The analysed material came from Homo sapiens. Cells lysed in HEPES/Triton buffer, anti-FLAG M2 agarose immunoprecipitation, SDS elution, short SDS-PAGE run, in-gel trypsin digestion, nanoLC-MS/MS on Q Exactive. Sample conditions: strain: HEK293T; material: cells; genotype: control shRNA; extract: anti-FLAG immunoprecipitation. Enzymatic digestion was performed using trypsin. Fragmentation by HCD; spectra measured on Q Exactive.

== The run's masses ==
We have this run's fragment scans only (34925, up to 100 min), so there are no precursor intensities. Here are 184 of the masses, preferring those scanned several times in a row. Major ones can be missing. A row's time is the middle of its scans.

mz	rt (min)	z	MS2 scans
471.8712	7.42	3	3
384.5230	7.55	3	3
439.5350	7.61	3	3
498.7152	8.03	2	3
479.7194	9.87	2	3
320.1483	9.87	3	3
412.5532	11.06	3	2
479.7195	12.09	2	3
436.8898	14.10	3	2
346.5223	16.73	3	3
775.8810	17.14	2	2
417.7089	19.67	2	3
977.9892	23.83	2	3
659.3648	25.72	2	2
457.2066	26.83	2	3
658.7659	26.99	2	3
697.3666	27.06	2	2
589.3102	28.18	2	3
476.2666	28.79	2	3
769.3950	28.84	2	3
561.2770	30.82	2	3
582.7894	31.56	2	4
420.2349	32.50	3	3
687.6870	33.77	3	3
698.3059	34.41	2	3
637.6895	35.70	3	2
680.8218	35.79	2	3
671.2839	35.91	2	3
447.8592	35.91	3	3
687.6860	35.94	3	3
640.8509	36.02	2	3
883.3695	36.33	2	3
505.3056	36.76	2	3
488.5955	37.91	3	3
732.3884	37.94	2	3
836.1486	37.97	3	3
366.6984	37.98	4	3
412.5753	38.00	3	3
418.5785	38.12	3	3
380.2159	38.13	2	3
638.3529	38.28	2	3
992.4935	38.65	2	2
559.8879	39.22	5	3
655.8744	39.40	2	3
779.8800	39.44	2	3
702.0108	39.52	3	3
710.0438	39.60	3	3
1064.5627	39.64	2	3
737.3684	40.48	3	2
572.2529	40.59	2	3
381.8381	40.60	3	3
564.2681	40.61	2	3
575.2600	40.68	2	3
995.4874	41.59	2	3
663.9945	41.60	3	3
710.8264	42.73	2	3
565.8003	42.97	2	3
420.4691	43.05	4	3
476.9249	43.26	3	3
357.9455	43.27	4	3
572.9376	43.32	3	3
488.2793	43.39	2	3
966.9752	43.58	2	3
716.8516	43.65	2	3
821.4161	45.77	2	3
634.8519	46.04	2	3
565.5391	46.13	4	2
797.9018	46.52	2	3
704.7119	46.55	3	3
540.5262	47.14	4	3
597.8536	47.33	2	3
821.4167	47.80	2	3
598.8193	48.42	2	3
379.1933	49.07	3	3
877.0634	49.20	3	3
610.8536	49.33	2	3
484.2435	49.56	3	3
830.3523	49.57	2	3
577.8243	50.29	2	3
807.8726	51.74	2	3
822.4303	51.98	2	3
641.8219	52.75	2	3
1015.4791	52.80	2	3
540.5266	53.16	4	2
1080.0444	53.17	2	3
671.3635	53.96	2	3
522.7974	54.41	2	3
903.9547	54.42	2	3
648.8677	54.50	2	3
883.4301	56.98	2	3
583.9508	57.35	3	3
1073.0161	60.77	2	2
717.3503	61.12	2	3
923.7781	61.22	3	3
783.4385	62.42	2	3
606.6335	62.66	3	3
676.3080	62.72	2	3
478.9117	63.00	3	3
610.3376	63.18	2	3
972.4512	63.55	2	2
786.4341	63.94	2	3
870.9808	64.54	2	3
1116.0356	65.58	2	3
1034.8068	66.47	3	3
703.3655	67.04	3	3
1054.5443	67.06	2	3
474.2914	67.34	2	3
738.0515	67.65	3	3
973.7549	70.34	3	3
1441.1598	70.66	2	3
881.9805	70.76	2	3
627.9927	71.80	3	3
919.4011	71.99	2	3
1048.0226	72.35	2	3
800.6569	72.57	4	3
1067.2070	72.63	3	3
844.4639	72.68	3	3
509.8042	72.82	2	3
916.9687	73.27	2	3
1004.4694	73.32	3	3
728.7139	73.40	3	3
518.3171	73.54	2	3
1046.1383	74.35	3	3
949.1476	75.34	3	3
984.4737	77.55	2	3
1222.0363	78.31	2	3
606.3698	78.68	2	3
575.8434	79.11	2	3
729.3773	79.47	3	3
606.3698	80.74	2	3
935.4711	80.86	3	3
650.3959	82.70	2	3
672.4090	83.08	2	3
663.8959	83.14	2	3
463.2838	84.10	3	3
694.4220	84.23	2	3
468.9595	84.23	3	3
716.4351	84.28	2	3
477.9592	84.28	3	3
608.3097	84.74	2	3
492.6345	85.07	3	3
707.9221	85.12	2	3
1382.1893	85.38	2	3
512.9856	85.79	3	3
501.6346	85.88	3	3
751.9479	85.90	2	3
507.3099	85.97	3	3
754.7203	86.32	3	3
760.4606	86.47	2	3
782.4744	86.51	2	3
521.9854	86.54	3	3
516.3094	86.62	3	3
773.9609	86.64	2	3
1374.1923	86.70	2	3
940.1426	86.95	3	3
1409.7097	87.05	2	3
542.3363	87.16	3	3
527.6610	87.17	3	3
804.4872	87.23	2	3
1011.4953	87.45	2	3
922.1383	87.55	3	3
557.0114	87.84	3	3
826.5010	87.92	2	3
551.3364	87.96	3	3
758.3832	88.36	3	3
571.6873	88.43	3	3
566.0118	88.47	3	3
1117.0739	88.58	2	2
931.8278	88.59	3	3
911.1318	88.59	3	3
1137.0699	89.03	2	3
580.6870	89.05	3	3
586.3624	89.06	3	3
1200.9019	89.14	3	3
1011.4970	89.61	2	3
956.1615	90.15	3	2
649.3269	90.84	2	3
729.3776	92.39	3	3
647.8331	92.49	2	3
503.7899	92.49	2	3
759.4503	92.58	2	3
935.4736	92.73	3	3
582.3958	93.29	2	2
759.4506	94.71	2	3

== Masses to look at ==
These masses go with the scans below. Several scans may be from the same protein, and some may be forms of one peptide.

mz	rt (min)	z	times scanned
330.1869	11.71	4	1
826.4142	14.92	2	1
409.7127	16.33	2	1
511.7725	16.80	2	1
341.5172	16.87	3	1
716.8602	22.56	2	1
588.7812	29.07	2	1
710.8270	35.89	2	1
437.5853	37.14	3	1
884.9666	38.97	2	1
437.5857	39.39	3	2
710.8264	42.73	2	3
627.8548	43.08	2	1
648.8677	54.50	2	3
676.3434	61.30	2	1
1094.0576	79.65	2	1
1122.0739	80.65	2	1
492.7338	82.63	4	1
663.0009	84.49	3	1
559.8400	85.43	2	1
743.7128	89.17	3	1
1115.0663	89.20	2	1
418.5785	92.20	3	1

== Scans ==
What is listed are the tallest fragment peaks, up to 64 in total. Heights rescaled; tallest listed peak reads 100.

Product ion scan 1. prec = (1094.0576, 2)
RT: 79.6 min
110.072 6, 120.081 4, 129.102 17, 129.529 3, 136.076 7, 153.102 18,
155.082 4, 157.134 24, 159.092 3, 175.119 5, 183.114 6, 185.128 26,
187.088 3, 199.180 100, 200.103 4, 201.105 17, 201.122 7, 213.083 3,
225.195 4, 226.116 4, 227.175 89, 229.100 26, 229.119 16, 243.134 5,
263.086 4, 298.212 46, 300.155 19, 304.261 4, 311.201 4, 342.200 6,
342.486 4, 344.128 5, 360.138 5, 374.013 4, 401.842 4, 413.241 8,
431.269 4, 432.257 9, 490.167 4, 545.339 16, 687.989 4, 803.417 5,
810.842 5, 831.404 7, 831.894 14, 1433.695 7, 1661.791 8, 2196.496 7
Peptide: LLALDPMMEQEIEEIRQ[Deamidated]K
Match confidence: 30%
Other possibilities: LLALDPMMEQEIEEIR[Deamidated]QK - 25%
Source protein: Serine/threonine-protein kinase 4 (STK4, Q13043), if the peptide is right
Annotated peaks, taking the likeliest candidate: 129.102: y1-18; 157.134: internal LA-28; 185.128: internal LA; 199.180: a2; 201.105: internal PM-28; 201.122: internal LD-28; 227.175: b2; 229.100: internal PM; 229.119: internal LD; 243.134: internal EI; 263.086: internal MM; 298.212: b3; 300.155: internal ALD; 344.128: internal DPM; 360.138: internal PMM; 413.241: internal LALD; 432.257: y3; 545.339: y4; 803.417: y6; 831.404: y13^2+; 1433.695: y11; 1661.791: y13

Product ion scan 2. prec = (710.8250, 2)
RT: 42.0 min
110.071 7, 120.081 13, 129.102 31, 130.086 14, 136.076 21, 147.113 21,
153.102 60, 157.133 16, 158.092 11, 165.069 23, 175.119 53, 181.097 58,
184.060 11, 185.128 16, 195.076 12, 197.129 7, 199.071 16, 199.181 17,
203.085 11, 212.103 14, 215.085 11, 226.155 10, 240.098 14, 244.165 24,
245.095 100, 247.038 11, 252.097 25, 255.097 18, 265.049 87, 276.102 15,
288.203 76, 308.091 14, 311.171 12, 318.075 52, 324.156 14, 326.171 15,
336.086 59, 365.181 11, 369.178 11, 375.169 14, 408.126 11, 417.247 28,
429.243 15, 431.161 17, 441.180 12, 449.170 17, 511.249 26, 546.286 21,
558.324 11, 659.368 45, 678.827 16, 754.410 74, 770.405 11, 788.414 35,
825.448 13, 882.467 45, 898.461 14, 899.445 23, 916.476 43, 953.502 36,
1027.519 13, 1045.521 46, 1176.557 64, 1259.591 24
Peptide: PM[Oxidation]MEQEIEEIR
Match confidence: 99%
Source protein: Serine/threonine-protein kinase 4 (STK4, Q13043)
Annotated peaks: 158.092: y1-17; 175.119: y1; 181.097: b2-64; 245.095: b2; 288.203: y2; 408.126: internal M[Oxidation]ME; 417.247: y3; 441.180: b4-64; 546.286: y4; 659.368: y5; 678.827: p-64^2+; 770.405: y6-18; 788.414: y6; 898.461: y7-18; 899.445: y7-17; 916.476: y7; 1027.519: y8-18; 1045.521: y8; 1176.557: y9; 1259.591: y10-64

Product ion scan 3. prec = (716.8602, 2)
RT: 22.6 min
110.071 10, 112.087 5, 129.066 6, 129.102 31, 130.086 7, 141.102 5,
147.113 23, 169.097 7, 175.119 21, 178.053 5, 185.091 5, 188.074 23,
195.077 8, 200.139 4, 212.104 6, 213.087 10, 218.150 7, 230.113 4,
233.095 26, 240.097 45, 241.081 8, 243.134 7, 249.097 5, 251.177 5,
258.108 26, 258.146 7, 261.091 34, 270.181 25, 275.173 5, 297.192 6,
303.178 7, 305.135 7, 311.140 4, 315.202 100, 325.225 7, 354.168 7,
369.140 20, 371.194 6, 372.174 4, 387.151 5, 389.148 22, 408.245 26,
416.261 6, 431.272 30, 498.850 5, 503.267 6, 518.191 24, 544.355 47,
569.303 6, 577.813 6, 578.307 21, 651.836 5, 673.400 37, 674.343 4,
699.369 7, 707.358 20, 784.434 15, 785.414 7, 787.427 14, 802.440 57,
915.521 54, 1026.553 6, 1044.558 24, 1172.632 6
Peptide: MEQEIEEIRQK
Match confidence: 99%
Source protein: Serine/threonine-protein kinase 4 (STK4, Q13043)
Annotated peaks: 112.087: imm(R-17); 129.102: y1-18; 130.086: y1-17; 147.113: y1; 230.113: internal EQ-28; 233.095: a2; 240.097: internal EQ-18; 243.134: internal EI; 258.108: internal EQ; 258.146: y2-17; 261.091: b2; 275.173: y2; 354.168: internal EIE-18; 369.140: internal EQE-18; 371.194: internal QEI; 372.174: internal EIE; 387.151: internal EQE; 389.148: b3; 431.272: y3; 518.191: b4; 544.355: y4; 577.813: y9-18^2+; 578.307: y9-17^2+; 673.400: y5; 784.434: y6-18; 785.414: y6-17; 802.440: y6; 915.521: y7; 1026.553: y8-18; 1044.558: y8; 1172.632: y9

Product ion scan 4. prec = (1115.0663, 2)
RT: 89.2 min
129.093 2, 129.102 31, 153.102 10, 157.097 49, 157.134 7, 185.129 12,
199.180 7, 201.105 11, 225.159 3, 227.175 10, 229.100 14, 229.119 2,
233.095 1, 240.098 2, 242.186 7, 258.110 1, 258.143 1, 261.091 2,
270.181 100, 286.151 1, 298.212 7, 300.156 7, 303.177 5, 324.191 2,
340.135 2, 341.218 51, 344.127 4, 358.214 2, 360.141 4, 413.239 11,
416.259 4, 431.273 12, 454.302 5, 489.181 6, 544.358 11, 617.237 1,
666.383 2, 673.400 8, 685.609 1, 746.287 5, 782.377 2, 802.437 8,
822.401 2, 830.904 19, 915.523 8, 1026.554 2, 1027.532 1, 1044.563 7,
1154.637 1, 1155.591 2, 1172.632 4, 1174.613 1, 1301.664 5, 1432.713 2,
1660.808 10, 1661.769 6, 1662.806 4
Against scan 3, the neutral mass is about 796.41 Da heavier. The peaks in common include scan 3's y3, y4, y5, y6, y7, y8 and y9.
Peptide: [Carbamyl]-LLALDPMMEQEIEEIRQK
Match confidence: 90%
Source protein: Serine/threonine-protein kinase 4 (STK4, Q13043)
Annotated peaks: 129.102: a1; 157.097: b1; 157.134: internal LA-28; 185.129: internal LA; 201.105: internal PM-28; 229.100: internal PM; 229.119: internal LD; 233.095: internal ME-28; 240.098: internal EQ-18; 242.186: a2; 258.110: internal EQ; 258.143: y2-17; 261.091: internal ME; 270.181: b2; 298.212: internal LAL; 300.156: internal ALD; 341.218: b3; 344.127: internal DPM; 360.141: internal PMM; 413.239: internal LALD; 431.273: y3; 454.302: b4; 489.181: internal PMME; 544.358: y4; 666.383: b6; 673.400: y5; 746.287: internal PMMEQE; 782.377: y12^2+; 802.437: y6; 822.401: y13-17^2+; 830.904: y13^2+; 915.523: y7; 1026.554: y8-18; 1027.532: y8-17; 1044.563: y8; 1155.591: y9-17; 1172.632: y9; 1301.664: y10; 1432.713: y11; 1660.808: y13

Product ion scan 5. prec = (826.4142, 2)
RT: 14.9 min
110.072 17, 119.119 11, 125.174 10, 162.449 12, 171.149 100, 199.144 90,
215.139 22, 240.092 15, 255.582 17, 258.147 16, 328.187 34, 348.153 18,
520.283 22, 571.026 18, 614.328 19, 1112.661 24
Peptide: VVEIAAC[Carbamidomethyl]HSAHTSAAK
Match confidence: 60%
Source protein: RCC1 and BTB domain-containing protein 1 (RCBTB1, Q8NDN9), if the peptide is right
Annotated peaks: 110.072: imm(H); 171.149: a2; 199.144: b2; 328.187: b3; 614.328: y6

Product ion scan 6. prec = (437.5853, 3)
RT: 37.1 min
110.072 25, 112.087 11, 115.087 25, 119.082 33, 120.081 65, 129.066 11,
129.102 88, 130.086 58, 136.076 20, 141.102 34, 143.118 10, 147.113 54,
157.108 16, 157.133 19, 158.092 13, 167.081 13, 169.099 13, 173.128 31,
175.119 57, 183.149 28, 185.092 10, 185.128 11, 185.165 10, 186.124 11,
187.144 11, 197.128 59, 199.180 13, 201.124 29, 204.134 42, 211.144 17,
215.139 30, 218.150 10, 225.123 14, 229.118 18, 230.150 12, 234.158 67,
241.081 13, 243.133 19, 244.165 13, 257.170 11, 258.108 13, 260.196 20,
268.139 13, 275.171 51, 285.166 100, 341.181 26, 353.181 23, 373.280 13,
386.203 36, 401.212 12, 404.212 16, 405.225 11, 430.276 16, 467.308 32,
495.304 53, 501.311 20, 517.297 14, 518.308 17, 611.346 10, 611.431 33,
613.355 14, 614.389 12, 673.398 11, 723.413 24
Peptide: RQPILDAIE[Carbamidomethyl]AK
Match confidence: 70%
Source protein: Serine/threonine-protein kinase 4 (STK4, Q13043), if the peptide is right
Annotated peaks: 112.087: imm(R-17); 129.102: y1-18; 130.086: y1-17; 147.113: y1; 201.124: y2-17; 218.150: y2; 257.170: a2; 268.139: b2-17; 285.166: b2; 386.203: y3-18; 404.212: y3; 467.308: a4; 495.304: b4; 517.297: y4; 723.413: b6

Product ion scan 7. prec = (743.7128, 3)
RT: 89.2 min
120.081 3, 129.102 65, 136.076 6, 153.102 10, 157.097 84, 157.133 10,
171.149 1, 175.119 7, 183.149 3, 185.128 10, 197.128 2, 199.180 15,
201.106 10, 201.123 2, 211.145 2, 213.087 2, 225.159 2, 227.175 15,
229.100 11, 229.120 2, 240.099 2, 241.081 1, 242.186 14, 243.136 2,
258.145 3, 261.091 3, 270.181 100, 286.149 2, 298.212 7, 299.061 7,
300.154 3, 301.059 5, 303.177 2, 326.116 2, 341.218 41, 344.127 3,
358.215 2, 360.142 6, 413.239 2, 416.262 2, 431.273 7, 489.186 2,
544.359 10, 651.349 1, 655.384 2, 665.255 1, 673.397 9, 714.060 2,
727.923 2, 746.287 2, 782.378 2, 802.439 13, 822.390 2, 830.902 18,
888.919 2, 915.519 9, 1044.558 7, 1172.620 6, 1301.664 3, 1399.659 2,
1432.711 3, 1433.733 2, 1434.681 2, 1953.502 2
Same neutral mass as scan 4, in a different charge state and at about the same time. Recurring here: scan 4's y6, y7, y8, y9, y10, y11, y12^2+ and y13^2+.
Peptide: [Carbamyl]-LLALDPMMEQEIEEIRQK
Match confidence: 90%
Source protein: Serine/threonine-protein kinase 4 (STK4, Q13043)
Annotated peaks: 129.102: a1; 157.097: b1; 157.133: internal LA-28; 185.128: internal LA; 201.106: internal PM-28; 201.123: internal LD-28; 213.087: internal DP; 229.100: internal PM; 229.120: internal LD; 242.186: a2; 243.136: internal EI; 258.145: y2-17; 261.091: internal ME; 270.181: b2; 298.212: internal LAL; 300.154: internal ALD; 341.218: b3; 344.127: internal DPM; 360.142: internal PMM; 413.239: internal LALD; 431.273: y3; 489.186: internal PMME; 544.359: y4; 655.384: y5-18; 673.397: y5; 746.287: internal PMMEQE; 782.378: y12^2+; 802.439: y6; 822.390: y13-17^2+; 830.902: y13^2+; 915.519: y7; 1044.558: y8; 1172.620: y9; 1301.664: y10; 1432.711: y11

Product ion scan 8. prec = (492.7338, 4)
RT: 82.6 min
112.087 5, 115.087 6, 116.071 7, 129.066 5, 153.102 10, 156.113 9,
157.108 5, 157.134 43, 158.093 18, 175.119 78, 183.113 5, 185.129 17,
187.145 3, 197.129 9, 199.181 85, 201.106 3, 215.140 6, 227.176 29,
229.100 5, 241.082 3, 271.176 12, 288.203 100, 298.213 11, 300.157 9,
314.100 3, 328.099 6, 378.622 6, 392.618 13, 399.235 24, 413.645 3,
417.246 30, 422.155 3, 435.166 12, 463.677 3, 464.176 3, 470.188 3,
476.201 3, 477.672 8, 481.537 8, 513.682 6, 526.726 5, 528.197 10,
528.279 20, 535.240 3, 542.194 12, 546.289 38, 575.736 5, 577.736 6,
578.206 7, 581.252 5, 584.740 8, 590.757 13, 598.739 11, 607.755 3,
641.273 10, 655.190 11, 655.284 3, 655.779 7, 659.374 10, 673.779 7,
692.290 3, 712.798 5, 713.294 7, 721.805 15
Relative to scan 2, the neutral mass is about 547.27 Da heavier. Shared peaks include that scan's y1, y2, y3, y4 and y5.
Peptide: LLALDPMMEQEIEEIR with a calcium ion in place of two protons (+37.947 Da) (unlocalised)
Match confidence: 90%
Source protein: Serine/threonine-protein kinase 4 (STK4, Q13043)
Annotated peaks: 112.087: imm(R-17); 157.108: y1-18; 157.134: internal LA-28; 158.093: y1-17; 175.119: y1; 185.129: internal LA; 199.181: a2; 201.106: internal PM-28; 227.176: b2; 229.100: internal PM; 271.176: y2-17; 288.203: y2; 298.213: b3; 300.157: internal ALD; 399.235: y3-18; 417.246: y3; 528.279: y4-18; 546.289: y4; 607.755: y9^2+; 655.190: internal PMME[Cation:Ca]Q; 659.374: y5; 712.798: y11-18^2+; 713.294: y11-17^2+; 721.805: y11^2+

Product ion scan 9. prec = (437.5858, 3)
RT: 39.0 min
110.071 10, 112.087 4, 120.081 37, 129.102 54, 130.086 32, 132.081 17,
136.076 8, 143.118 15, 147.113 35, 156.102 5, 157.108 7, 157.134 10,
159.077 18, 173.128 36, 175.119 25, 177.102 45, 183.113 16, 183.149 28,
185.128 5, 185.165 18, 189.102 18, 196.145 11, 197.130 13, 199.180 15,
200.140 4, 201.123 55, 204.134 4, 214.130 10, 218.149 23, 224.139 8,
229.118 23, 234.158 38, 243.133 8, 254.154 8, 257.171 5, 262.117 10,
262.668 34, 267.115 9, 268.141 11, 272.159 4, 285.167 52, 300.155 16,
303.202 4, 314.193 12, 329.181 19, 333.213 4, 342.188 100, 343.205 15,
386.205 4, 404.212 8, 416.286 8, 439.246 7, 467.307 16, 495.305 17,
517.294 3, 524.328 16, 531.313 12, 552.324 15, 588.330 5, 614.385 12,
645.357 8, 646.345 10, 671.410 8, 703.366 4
Peptide: [Carbamidomethyl]-RQPILDAIEAK
Match confidence: 65%
Other possibilities: RQPILD[Carbamidomethyl]AIEAK - 5%
Source protein: Serine/threonine-protein kinase 4 (STK4, Q13043), if the peptide is right
Annotated peaks, taking the likeliest candidate: 112.087: imm(R-17); 129.102: y1-18; 130.086: y1-17; 147.113: y1; 200.140: y2-18; 201.123: y2-17; 214.130: b1; 218.149: y2; 300.155: internal LDA; 314.193: a2; 329.181: y3-18; 342.188: b2; 524.328: a4; 531.313: y5; 552.324: b4; 646.345: y6

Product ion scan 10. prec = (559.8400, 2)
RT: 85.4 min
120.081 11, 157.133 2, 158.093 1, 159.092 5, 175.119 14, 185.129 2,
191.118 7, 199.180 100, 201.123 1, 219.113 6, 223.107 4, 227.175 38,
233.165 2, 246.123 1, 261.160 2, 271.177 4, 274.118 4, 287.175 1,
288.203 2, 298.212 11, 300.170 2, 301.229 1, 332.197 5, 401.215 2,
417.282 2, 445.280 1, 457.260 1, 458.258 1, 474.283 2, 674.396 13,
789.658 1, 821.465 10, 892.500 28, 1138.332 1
Peptide: IIAFISWLR
Match confidence: 99%
Source protein: Protein transport protein Sec24A (SEC24A, O95486)
Annotated peaks: 120.081: imm(F); 157.133: internal IA-28; 158.093: y1-17; 159.092: imm(W); 175.119: y1; 185.129: internal IA; 191.118: internal AF-28; 199.180: a2; 201.123: internal IS; 219.113: internal AF; 227.175: b2; 233.165: internal FI-28; 246.123: internal SW-28; 261.160: internal FI; 271.177: y2-17; 274.118: internal SW; 288.203: y2; 298.212: b3; 300.170: internal WL; 332.197: internal IAF; 417.282: a4; 445.280: b4; 474.283: y3; 674.396: y5; 821.465: y6; 892.500: y7

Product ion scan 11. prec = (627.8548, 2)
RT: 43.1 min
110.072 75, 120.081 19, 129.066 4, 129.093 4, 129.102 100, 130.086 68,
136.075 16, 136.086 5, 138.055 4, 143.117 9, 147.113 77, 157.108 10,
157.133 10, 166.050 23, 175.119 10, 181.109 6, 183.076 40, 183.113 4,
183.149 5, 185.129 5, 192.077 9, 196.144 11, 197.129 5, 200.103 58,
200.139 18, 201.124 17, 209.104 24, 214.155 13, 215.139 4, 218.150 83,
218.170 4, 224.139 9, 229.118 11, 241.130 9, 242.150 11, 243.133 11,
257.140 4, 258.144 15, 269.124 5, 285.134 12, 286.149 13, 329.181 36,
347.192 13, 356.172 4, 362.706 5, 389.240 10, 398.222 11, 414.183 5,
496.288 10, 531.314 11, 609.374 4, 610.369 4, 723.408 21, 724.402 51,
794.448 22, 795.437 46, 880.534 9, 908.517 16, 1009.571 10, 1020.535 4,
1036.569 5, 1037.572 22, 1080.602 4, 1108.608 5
Peptide: RQ[Deamidated]PILDAIEAK
Match confidence: 99%
Source protein: Serine/threonine-protein kinase 4 (STK4, Q13043)
Annotated peaks: 129.102: y1-18; 130.086: y1-17; 147.113: y1; 157.133: internal AI-28; 185.129: internal AI; 200.139: y2-18; 201.124: y2-17; 215.139: internal IE-28; 218.150: y2; 229.118: internal LD; 243.133: internal IE; 269.124: b2-17; 286.149: b2; 329.181: y3-18; 347.192: y3; 362.706: b6^2+; 398.222: b7^2+; 496.288: b4; 531.314: y5; 609.374: b5; 724.402: b6; 795.437: b7; 908.517: b8; 1009.571: a9; 1020.535: b9-17; 1037.572: b9; 1080.602: y10-18; 1108.608: b10

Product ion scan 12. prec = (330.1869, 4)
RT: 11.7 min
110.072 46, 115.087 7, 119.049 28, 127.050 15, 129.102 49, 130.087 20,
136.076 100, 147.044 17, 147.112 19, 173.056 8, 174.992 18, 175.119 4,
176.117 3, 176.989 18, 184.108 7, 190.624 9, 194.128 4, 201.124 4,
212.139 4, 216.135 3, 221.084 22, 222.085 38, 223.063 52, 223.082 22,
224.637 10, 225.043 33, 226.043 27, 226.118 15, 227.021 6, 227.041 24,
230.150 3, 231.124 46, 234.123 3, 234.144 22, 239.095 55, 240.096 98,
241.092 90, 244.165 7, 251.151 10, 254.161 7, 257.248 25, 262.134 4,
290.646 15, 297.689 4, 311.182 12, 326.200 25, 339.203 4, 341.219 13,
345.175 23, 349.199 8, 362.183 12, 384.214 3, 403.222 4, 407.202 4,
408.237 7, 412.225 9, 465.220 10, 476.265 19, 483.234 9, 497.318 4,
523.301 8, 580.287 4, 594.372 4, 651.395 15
Peptide: TKHPQLHIESK
Match confidence: 90%
Source protein: Casein kinase I isoform epsilon (CSNK1E, P49674) (or a close relative)
Annotated peaks: 110.072: imm(H); 129.102: y1-18; 130.087: y1-17; 147.112: y1; 184.108: b3^2+; 212.139: b2-18; 216.135: y2-18; 230.150: b2; 234.144: y2; 345.175: y3-18; 349.199: b3-18; 476.265: y4

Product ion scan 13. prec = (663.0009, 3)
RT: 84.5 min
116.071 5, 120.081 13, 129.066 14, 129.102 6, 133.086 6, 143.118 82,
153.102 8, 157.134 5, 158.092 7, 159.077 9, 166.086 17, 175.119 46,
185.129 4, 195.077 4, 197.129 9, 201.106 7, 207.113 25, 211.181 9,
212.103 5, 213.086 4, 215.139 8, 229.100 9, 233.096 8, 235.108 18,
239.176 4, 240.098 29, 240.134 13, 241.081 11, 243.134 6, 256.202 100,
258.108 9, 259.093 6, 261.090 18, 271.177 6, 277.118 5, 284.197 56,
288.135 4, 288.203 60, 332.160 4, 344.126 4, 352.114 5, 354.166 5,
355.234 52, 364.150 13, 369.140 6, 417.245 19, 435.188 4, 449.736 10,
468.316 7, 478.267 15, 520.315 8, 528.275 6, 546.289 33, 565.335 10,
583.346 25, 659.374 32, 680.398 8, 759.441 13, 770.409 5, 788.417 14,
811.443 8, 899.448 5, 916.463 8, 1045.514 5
Relative to scan 8, this peptide measures about 19.07 Da heavier. Recurring here: that scan's y1, y2, y3, y4 and y5.
Peptide: [Carbamidomethyl]-LLALDPMMEQEIEEIR
Match confidence: 75%
Source protein: Serine/threonine-protein kinase 4 (STK4, Q13043), if the peptide is right
Annotated peaks: 143.118: a1; 157.134: internal LA-28; 158.092: y1-17; 175.119: y1; 185.129: internal LA; 201.106: internal PM-28; 213.086: internal DP; 215.139: internal EI-28; 229.100: internal PM; 233.096: internal ME-28; 240.098: internal EQ-18; 241.081: internal EE-18; 243.134: internal EI; 256.202: a2; 258.108: internal EQ; 259.093: internal EE; 261.090: internal ME; 271.177: y2-17; 284.197: b2; 288.203: y2; 344.126: internal DPM; 355.234: b3; 417.245: y3; 449.736: y7-18^2+; 468.316: b4; 528.275: y4-18; 546.289: y4; 565.335: b5-18; 583.346: b5; 659.374: y5; 680.398: b6; 770.409: y6-18; 788.417: y6; 811.443: b7; 899.448: y7-17; 916.463: y7; 1045.514: y8

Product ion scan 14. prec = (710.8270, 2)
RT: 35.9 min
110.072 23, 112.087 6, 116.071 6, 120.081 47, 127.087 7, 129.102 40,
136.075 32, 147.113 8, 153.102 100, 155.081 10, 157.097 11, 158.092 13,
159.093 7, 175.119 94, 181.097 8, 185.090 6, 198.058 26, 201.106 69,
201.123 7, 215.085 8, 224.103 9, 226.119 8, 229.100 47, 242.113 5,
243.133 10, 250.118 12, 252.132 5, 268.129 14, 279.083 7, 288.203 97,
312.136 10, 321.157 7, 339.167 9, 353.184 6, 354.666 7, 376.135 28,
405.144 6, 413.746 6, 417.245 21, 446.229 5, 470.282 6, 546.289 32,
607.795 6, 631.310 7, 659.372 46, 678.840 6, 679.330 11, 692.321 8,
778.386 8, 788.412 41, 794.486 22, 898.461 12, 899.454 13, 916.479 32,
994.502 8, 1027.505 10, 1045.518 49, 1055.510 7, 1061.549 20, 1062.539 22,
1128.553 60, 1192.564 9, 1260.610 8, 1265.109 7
The same precursor as scan 2, but 6 min earlier. A modification may sit on another residue here, which would move the fragments between the two sites. The peaks in common include scan 2's y1, y2, y3, y4, y5, y6, y7 and y8.
Peptide: PMM[Oxidation]EQEIEEIR
Match confidence: 99%
Source protein: Serine/threonine-protein kinase 4 (STK4, Q13043)
Annotated peaks: 112.087: imm(R-17); 158.092: y1-17; 175.119: y1; 201.106: a2; 229.100: b2; 243.133: internal EI; 279.083: internal MM[Oxidation]; 288.203: y2; 312.136: b3-64; 376.135: b3; 405.144: internal M[Oxidation]EQ; 417.245: y3; 546.289: y4; 659.372: y5; 788.412: y6; 898.461: y7-18; 899.454: y7-17; 916.479: y7; 1027.505: y8-18; 1045.518: y8; 1128.553: y9-64; 1192.564: y9

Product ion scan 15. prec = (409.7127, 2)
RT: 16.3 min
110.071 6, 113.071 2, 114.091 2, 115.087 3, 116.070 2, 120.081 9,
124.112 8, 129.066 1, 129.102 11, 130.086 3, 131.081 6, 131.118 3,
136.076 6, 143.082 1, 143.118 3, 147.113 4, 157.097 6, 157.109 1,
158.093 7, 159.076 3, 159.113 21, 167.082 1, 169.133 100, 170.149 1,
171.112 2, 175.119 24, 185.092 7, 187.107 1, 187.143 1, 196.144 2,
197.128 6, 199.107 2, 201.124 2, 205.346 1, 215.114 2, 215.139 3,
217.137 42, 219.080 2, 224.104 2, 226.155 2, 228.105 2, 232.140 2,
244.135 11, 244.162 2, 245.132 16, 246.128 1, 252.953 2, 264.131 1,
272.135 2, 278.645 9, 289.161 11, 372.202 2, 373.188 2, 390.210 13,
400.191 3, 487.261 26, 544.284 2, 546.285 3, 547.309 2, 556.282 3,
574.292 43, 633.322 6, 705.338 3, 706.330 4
Peptide: LMSPTGGR
Match confidence: 99%
Source protein: Protein transport protein Sec24A (SEC24A, O95486) (or a close relative)
Annotated peaks: 131.081: internal TG-28; 157.097: internal SP-28; 157.109: y1-18; 158.093: y1-17; 159.076: internal TG; 167.082: internal SP-18; 171.112: internal PT-28; 175.119: y1; 185.092: internal SP; 199.107: internal PT; 215.114: y2-17; 217.137: a2; 219.080: internal MS; 232.140: y2; 244.135: y5^2+; 245.132: b2; 272.135: y3-17; 278.645: y6-18^2+; 289.161: y3; 372.202: y4-18; 390.210: y4; 487.261: y5; 556.282: y6-18; 574.292: y6; 705.338: y7

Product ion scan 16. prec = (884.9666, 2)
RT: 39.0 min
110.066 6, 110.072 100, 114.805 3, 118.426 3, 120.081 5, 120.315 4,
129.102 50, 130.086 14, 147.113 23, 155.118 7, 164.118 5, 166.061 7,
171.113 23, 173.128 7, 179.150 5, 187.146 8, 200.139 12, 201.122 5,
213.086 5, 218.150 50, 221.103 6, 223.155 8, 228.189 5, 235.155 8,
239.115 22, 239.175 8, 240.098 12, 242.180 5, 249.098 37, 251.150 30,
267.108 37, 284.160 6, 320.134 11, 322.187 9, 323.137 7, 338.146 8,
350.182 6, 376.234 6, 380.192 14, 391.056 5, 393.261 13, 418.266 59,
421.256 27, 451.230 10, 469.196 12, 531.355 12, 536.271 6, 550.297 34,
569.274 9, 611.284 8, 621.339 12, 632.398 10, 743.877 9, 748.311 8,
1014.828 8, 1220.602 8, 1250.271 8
Peptide: VAIHEAMEQQTISIAK
Match confidence: 99%
Source protein: DNA replication licensing factor MCM5 (MCM5, P33992)
Annotated peaks: 110.072: imm(H); 129.102: y1-18; 130.086: y1-17; 147.113: y1; 171.113: b2; 200.139: y2-18; 201.122: y2-17; 218.150: y2; 223.155: internal IH-28; 239.115: internal HE-28; 249.098: internal HE-18; 251.150: internal IH; 267.108: internal HE; 320.134: internal HEA-18; 322.187: internal AIH; 338.146: internal HEA; 380.192: internal IHE; 393.261: a4; 418.266: y4; 421.256: b4; 451.230: internal AIHE; 531.355: y5; 550.297: b5; 569.274: b10^2+; 611.284: b11-17^2+; 621.339: b6; 632.398: y6

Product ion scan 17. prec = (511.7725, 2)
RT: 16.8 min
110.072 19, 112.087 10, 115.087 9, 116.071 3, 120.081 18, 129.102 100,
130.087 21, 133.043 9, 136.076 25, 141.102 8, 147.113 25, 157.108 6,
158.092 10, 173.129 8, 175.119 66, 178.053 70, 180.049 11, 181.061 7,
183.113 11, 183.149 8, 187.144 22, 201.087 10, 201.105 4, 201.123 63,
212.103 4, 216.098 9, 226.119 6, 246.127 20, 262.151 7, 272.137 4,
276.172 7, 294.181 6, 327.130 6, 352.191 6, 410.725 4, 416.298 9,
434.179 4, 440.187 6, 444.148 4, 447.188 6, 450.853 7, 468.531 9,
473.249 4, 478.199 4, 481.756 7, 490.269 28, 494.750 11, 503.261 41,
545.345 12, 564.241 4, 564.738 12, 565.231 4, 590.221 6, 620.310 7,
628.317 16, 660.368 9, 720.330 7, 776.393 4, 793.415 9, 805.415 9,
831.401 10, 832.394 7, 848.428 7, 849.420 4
Peptide: [Carbamyl]-YRDELKR
Match confidence: 75%
Source protein: DNA replication licensing factor MCM5 (MCM5, P33992), if the peptide is right
Annotated peaks: 112.087: imm(R-17); 136.076: imm(Y); 157.108: y1-18; 158.092: y1-17; 175.119: y1; 416.298: y3; 503.261: p-17^2+; 545.345: y4; 590.221: b4-17; 660.368: y5; 720.330: b5; 831.401: b6-17; 848.428: b6

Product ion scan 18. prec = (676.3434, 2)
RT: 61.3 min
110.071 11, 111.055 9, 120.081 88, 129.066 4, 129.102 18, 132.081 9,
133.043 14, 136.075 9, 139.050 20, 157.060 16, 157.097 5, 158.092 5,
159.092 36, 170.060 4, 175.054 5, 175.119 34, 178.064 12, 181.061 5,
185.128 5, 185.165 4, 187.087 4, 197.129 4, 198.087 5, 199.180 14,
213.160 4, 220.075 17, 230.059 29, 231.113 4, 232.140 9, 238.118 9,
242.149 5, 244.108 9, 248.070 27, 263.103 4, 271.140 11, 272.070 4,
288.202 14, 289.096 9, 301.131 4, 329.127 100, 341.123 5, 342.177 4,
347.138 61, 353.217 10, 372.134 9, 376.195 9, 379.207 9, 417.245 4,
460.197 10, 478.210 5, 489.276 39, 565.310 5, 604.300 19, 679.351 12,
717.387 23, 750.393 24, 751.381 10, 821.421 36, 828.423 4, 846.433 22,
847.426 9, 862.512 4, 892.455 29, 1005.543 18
Peptide: C[Carbamidomethyl]SVLAAANSVFGR
Match confidence: 99%
Source protein: DNA replication licensing factor MCM5 (MCM5, P33992)
Annotated peaks: 120.081: imm(F); 133.043: a1; 158.092: y1-17; 175.119: y1; 185.128: internal LA; 185.165: internal VL-28; 213.160: internal VL; 220.075: a2; 230.059: b2-18; 232.140: y2; 248.070: b2; 329.127: b3-18; 347.138: b3; 379.207: y3; 565.310: y5; 679.351: y6; 750.393: y7; 821.421: y8; 892.455: y9; 1005.543: y10

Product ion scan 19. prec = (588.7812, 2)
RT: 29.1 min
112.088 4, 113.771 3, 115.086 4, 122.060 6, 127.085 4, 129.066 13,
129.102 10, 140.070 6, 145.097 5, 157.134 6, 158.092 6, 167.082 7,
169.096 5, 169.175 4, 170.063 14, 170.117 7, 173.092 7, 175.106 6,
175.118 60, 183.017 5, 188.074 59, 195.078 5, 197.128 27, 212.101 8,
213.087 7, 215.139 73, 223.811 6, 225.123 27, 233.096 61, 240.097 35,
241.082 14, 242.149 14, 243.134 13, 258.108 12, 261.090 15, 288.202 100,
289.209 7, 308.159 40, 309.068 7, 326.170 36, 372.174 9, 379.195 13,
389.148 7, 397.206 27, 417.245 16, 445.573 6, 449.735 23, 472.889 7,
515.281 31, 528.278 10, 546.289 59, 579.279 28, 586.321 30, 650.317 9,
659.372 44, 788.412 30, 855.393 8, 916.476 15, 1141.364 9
Relative to scan 3, the neutral mass is about 256.16 Da lighter. Recurring here: that scan's b2 and b3. Moved by the same mass: scan 3's y3 to 175.118 (y1 here), y4 to 288.202 (y2 here), y5 to 417.245 (y3 here), y6 to 546.289 (y4 here), y7 to 659.372 (y5 here).
Peptide: MEQEIEEIR
Match confidence: 99%
Source protein: Serine/threonine-protein kinase 4 (STK4, Q13043)
Annotated peaks: 112.088: imm(R-17); 158.092: y1-17; 175.118: y1; 233.096: a2; 261.090: b2; 288.202: y2; 372.174: internal EIE; 389.148: b3; 417.245: y3; 449.735: y7-18^2+; 528.278: y4-18; 546.289: y4; 659.372: y5; 788.412: y6; 916.476: y7

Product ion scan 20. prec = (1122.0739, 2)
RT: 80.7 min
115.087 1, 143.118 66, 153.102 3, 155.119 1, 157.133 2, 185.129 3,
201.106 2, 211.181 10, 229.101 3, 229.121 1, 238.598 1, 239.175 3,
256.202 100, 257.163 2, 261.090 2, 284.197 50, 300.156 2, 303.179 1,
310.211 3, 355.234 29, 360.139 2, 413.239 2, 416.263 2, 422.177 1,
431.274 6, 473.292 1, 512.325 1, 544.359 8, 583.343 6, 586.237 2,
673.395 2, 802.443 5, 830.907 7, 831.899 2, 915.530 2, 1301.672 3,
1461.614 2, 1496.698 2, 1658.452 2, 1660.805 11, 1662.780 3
Relative to scan 4, the neutral mass is about 14.02 Da heavier. The peaks in common include that scan's y3, y4, y5, y6, y7, y10, y13 and y13^2+. Moved by the same mass: scan 4's b2 to 284.197, b3 to 355.234.
Peptide: [Carbamidomethyl]-LLALDPMMEQEIEEIRQK
Match confidence: 70%
Source protein: Serine/threonine-protein kinase 4 (STK4, Q13043), if the peptide is right
Annotated peaks: 143.118: a1; 157.133: internal LA-28; 185.129: internal LA; 201.106: internal PM-28; 229.101: internal PM; 229.121: internal LD; 256.202: a2; 257.163: y2-18; 261.090: internal ME; 284.197: b2; 300.156: internal ALD; 355.234: b3; 360.139: internal PMM; 413.239: internal LALD; 431.274: y3; 544.359: y4; 583.343: b5; 673.395: y5; 802.443: y6; 830.907: y13^2+; 915.530: y7; 1301.672: y10; 1660.805: y13

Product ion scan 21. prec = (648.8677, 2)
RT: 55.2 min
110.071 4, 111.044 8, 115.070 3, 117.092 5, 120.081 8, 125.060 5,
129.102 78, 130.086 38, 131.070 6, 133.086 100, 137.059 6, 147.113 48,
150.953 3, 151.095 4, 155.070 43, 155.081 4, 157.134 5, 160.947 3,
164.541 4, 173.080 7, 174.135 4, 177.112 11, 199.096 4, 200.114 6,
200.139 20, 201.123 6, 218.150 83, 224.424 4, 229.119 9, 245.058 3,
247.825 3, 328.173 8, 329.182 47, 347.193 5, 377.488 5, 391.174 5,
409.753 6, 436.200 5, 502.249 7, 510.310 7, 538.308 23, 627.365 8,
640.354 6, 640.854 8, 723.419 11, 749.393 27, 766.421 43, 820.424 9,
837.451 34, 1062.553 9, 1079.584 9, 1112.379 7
Against scan 11, this peptide measures about 42.03 Da heavier. The peaks in common include that scan's y1, y2 and y3. Moved by the same mass: scan 11's b2 to 328.173, b4 to 538.308, b6 to 766.421, b7 to 837.451, b9 to 1079.584.
Peptide: [Carbamyl]-RQPILDAIEAK
Match confidence: 85%
Source protein: Serine/threonine-protein kinase 4 (STK4, Q13043)
Annotated peaks: 129.102: y1-18; 130.086: y1-17; 147.113: y1; 200.114: b1; 200.139: y2-18; 201.123: y2-17; 218.150: y2; 229.119: internal LD; 328.173: b2; 329.182: y3-18; 347.193: y3; 538.308: b4; 640.354: p-17^2+; 640.854: p-17^2+ 13C; 749.393: b6-17; 766.421: b6; 820.424: b7-17; 837.451: b7; 1062.553: b9-17; 1079.584: b9

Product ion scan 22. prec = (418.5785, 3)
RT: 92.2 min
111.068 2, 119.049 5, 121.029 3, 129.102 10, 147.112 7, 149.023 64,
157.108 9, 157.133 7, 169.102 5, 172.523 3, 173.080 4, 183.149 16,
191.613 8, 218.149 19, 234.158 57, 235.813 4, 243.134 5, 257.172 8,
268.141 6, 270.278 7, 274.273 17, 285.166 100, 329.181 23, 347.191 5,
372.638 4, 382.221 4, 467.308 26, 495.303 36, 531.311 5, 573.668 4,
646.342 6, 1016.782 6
Relative to scan 11, this peptide measures about 0.98 Da lighter. The peaks in common include scan 11's y1, y2, y3 and y5. Shifted by that mass: that scan's b2 to 285.166, b4 to 495.303.
Peptide: RQPILDAIEAK
Match confidence: 99%
Source protein: Serine/threonine-protein kinase 4 (STK4, Q13043)
Annotated peaks: 129.102: y1-18; 147.112: y1; 191.613: b3^2+; 218.149: y2; 243.134: internal IE; 257.172: a2; 268.141: b2-17; 285.166: b2; 329.181: y3-18; 347.191: y3; 382.221: b3; 467.308: a4; 495.303: b4; 531.311: y5; 646.342: y6

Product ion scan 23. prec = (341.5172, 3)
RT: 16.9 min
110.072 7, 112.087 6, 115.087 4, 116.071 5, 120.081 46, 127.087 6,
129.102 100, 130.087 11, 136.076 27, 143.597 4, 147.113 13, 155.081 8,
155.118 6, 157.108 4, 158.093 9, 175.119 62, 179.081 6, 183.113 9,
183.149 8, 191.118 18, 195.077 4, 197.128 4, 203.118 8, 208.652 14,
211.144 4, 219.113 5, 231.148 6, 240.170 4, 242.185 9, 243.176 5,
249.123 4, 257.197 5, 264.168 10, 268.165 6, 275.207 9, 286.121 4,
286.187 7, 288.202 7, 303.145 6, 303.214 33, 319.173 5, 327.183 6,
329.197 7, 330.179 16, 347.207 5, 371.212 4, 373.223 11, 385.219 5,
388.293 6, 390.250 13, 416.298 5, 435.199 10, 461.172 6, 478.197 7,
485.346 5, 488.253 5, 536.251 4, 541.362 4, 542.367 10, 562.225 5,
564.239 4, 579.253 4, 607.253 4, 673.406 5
Peptide: [Carbamyl]-YRDELKR
Match confidence: 50%
Source protein: DNA replication licensing factor MCM5 (MCM5, P33992), if the peptide is right
Annotated peaks: 112.087: imm(R-17); 136.076: imm(Y); 143.597: y2-17^2+; 157.108: y1-18; 158.093: y1-17; 175.119: y1; 179.081: a1; 208.652: y3^2+; 264.168: y4-18^2+; 286.187: y2-17; 303.214: y2; 416.298: y3; 579.253: a4; 607.253: b4

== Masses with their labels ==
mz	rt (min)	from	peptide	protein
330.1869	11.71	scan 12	TKHPQLHIESK	CSNK1E (or a close relative)
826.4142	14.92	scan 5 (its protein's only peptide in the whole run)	VVEIAAC[Carbamidomethyl]HSAHTSAAK (uncertain)	RCBTB1, if the peptide is right (rests on one peptide)
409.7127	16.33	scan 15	LMSPTGGR	SEC24A (or a close relative)
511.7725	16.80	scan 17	[Carbamyl]-YRDELKR (uncertain)	MCM5, if the peptide is right
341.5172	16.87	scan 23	[Carbamyl]-YRDELKR (uncertain)	MCM5, if the peptide is right
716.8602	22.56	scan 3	MEQEIEEIRQK	STK4
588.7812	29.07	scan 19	MEQEIEEIR	STK4
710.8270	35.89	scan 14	PMM[Oxidation]EQEIEEIR	STK4
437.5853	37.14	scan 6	RQPILDAIE[Carbamidomethyl]AK (uncertain)	STK4, if the peptide is right
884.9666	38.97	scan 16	VAIHEAMEQQTISIAK	MCM5
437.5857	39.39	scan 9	[Carbamidomethyl]-RQPILDAIEAK (uncertain)	STK4, if the peptide is right
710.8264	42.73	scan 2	PM[Oxidation]MEQEIEEIR	STK4
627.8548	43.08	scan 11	RQ[Deamidated]PILDAIEAK	STK4
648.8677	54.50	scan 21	[Carbamyl]-RQPILDAIEAK	STK4
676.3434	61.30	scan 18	C[Carbamidomethyl]SVLAAANSVFGR	MCM5
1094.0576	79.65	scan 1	LLALDPMMEQEIEEIRQ[Deamidated]K (only a guess)	STK4, if the peptide is right
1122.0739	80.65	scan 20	[Carbamidomethyl]-LLALDPMMEQEIEEIRQK (uncertain)	STK4, if the peptide is right
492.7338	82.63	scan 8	LLALDPMMEQEIEEIR plus a calcium ion in place of two protons (+37.947 Da), site not determined	STK4
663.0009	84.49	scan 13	[Carbamidomethyl]-LLALDPMMEQEIEEIR (uncertain)	STK4, if the peptide is right
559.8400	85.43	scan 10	IIAFISWLR	SEC24A
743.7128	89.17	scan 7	[Carbamyl]-LLALDPMMEQEIEEIRQK	STK4
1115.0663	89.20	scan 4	[Carbamyl]-LLALDPMMEQEIEEIRQK	STK4
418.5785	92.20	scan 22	RQPILDAIEAK	STK4

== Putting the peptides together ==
- Scans 2, 3, 4, 7, 8, 11, 14, 19, 21 and 22: 6 peptides of Serine/threonine-protein kinase 4 (STK4, Q13043). These scans cover residues 448-465 and 470-480 of its 487 residues. Scans 1, 6, 9, 13 and 20 may belong here too.
- Scans 10 and 15: 2 peptides of Protein transport protein Sec24A (SEC24A, O95486). These scans cover residues 626-633 and 1035-1043 of its 1093 residues. 1 of the peptides could also come from a close relative.
- Scans 16 and 18: 2 peptides of DNA replication licensing factor MCM5 (MCM5, P33992). These scans cover residues 456-471 and 482-494 of its 734 residues. Scans 17 and 23 may belong here too.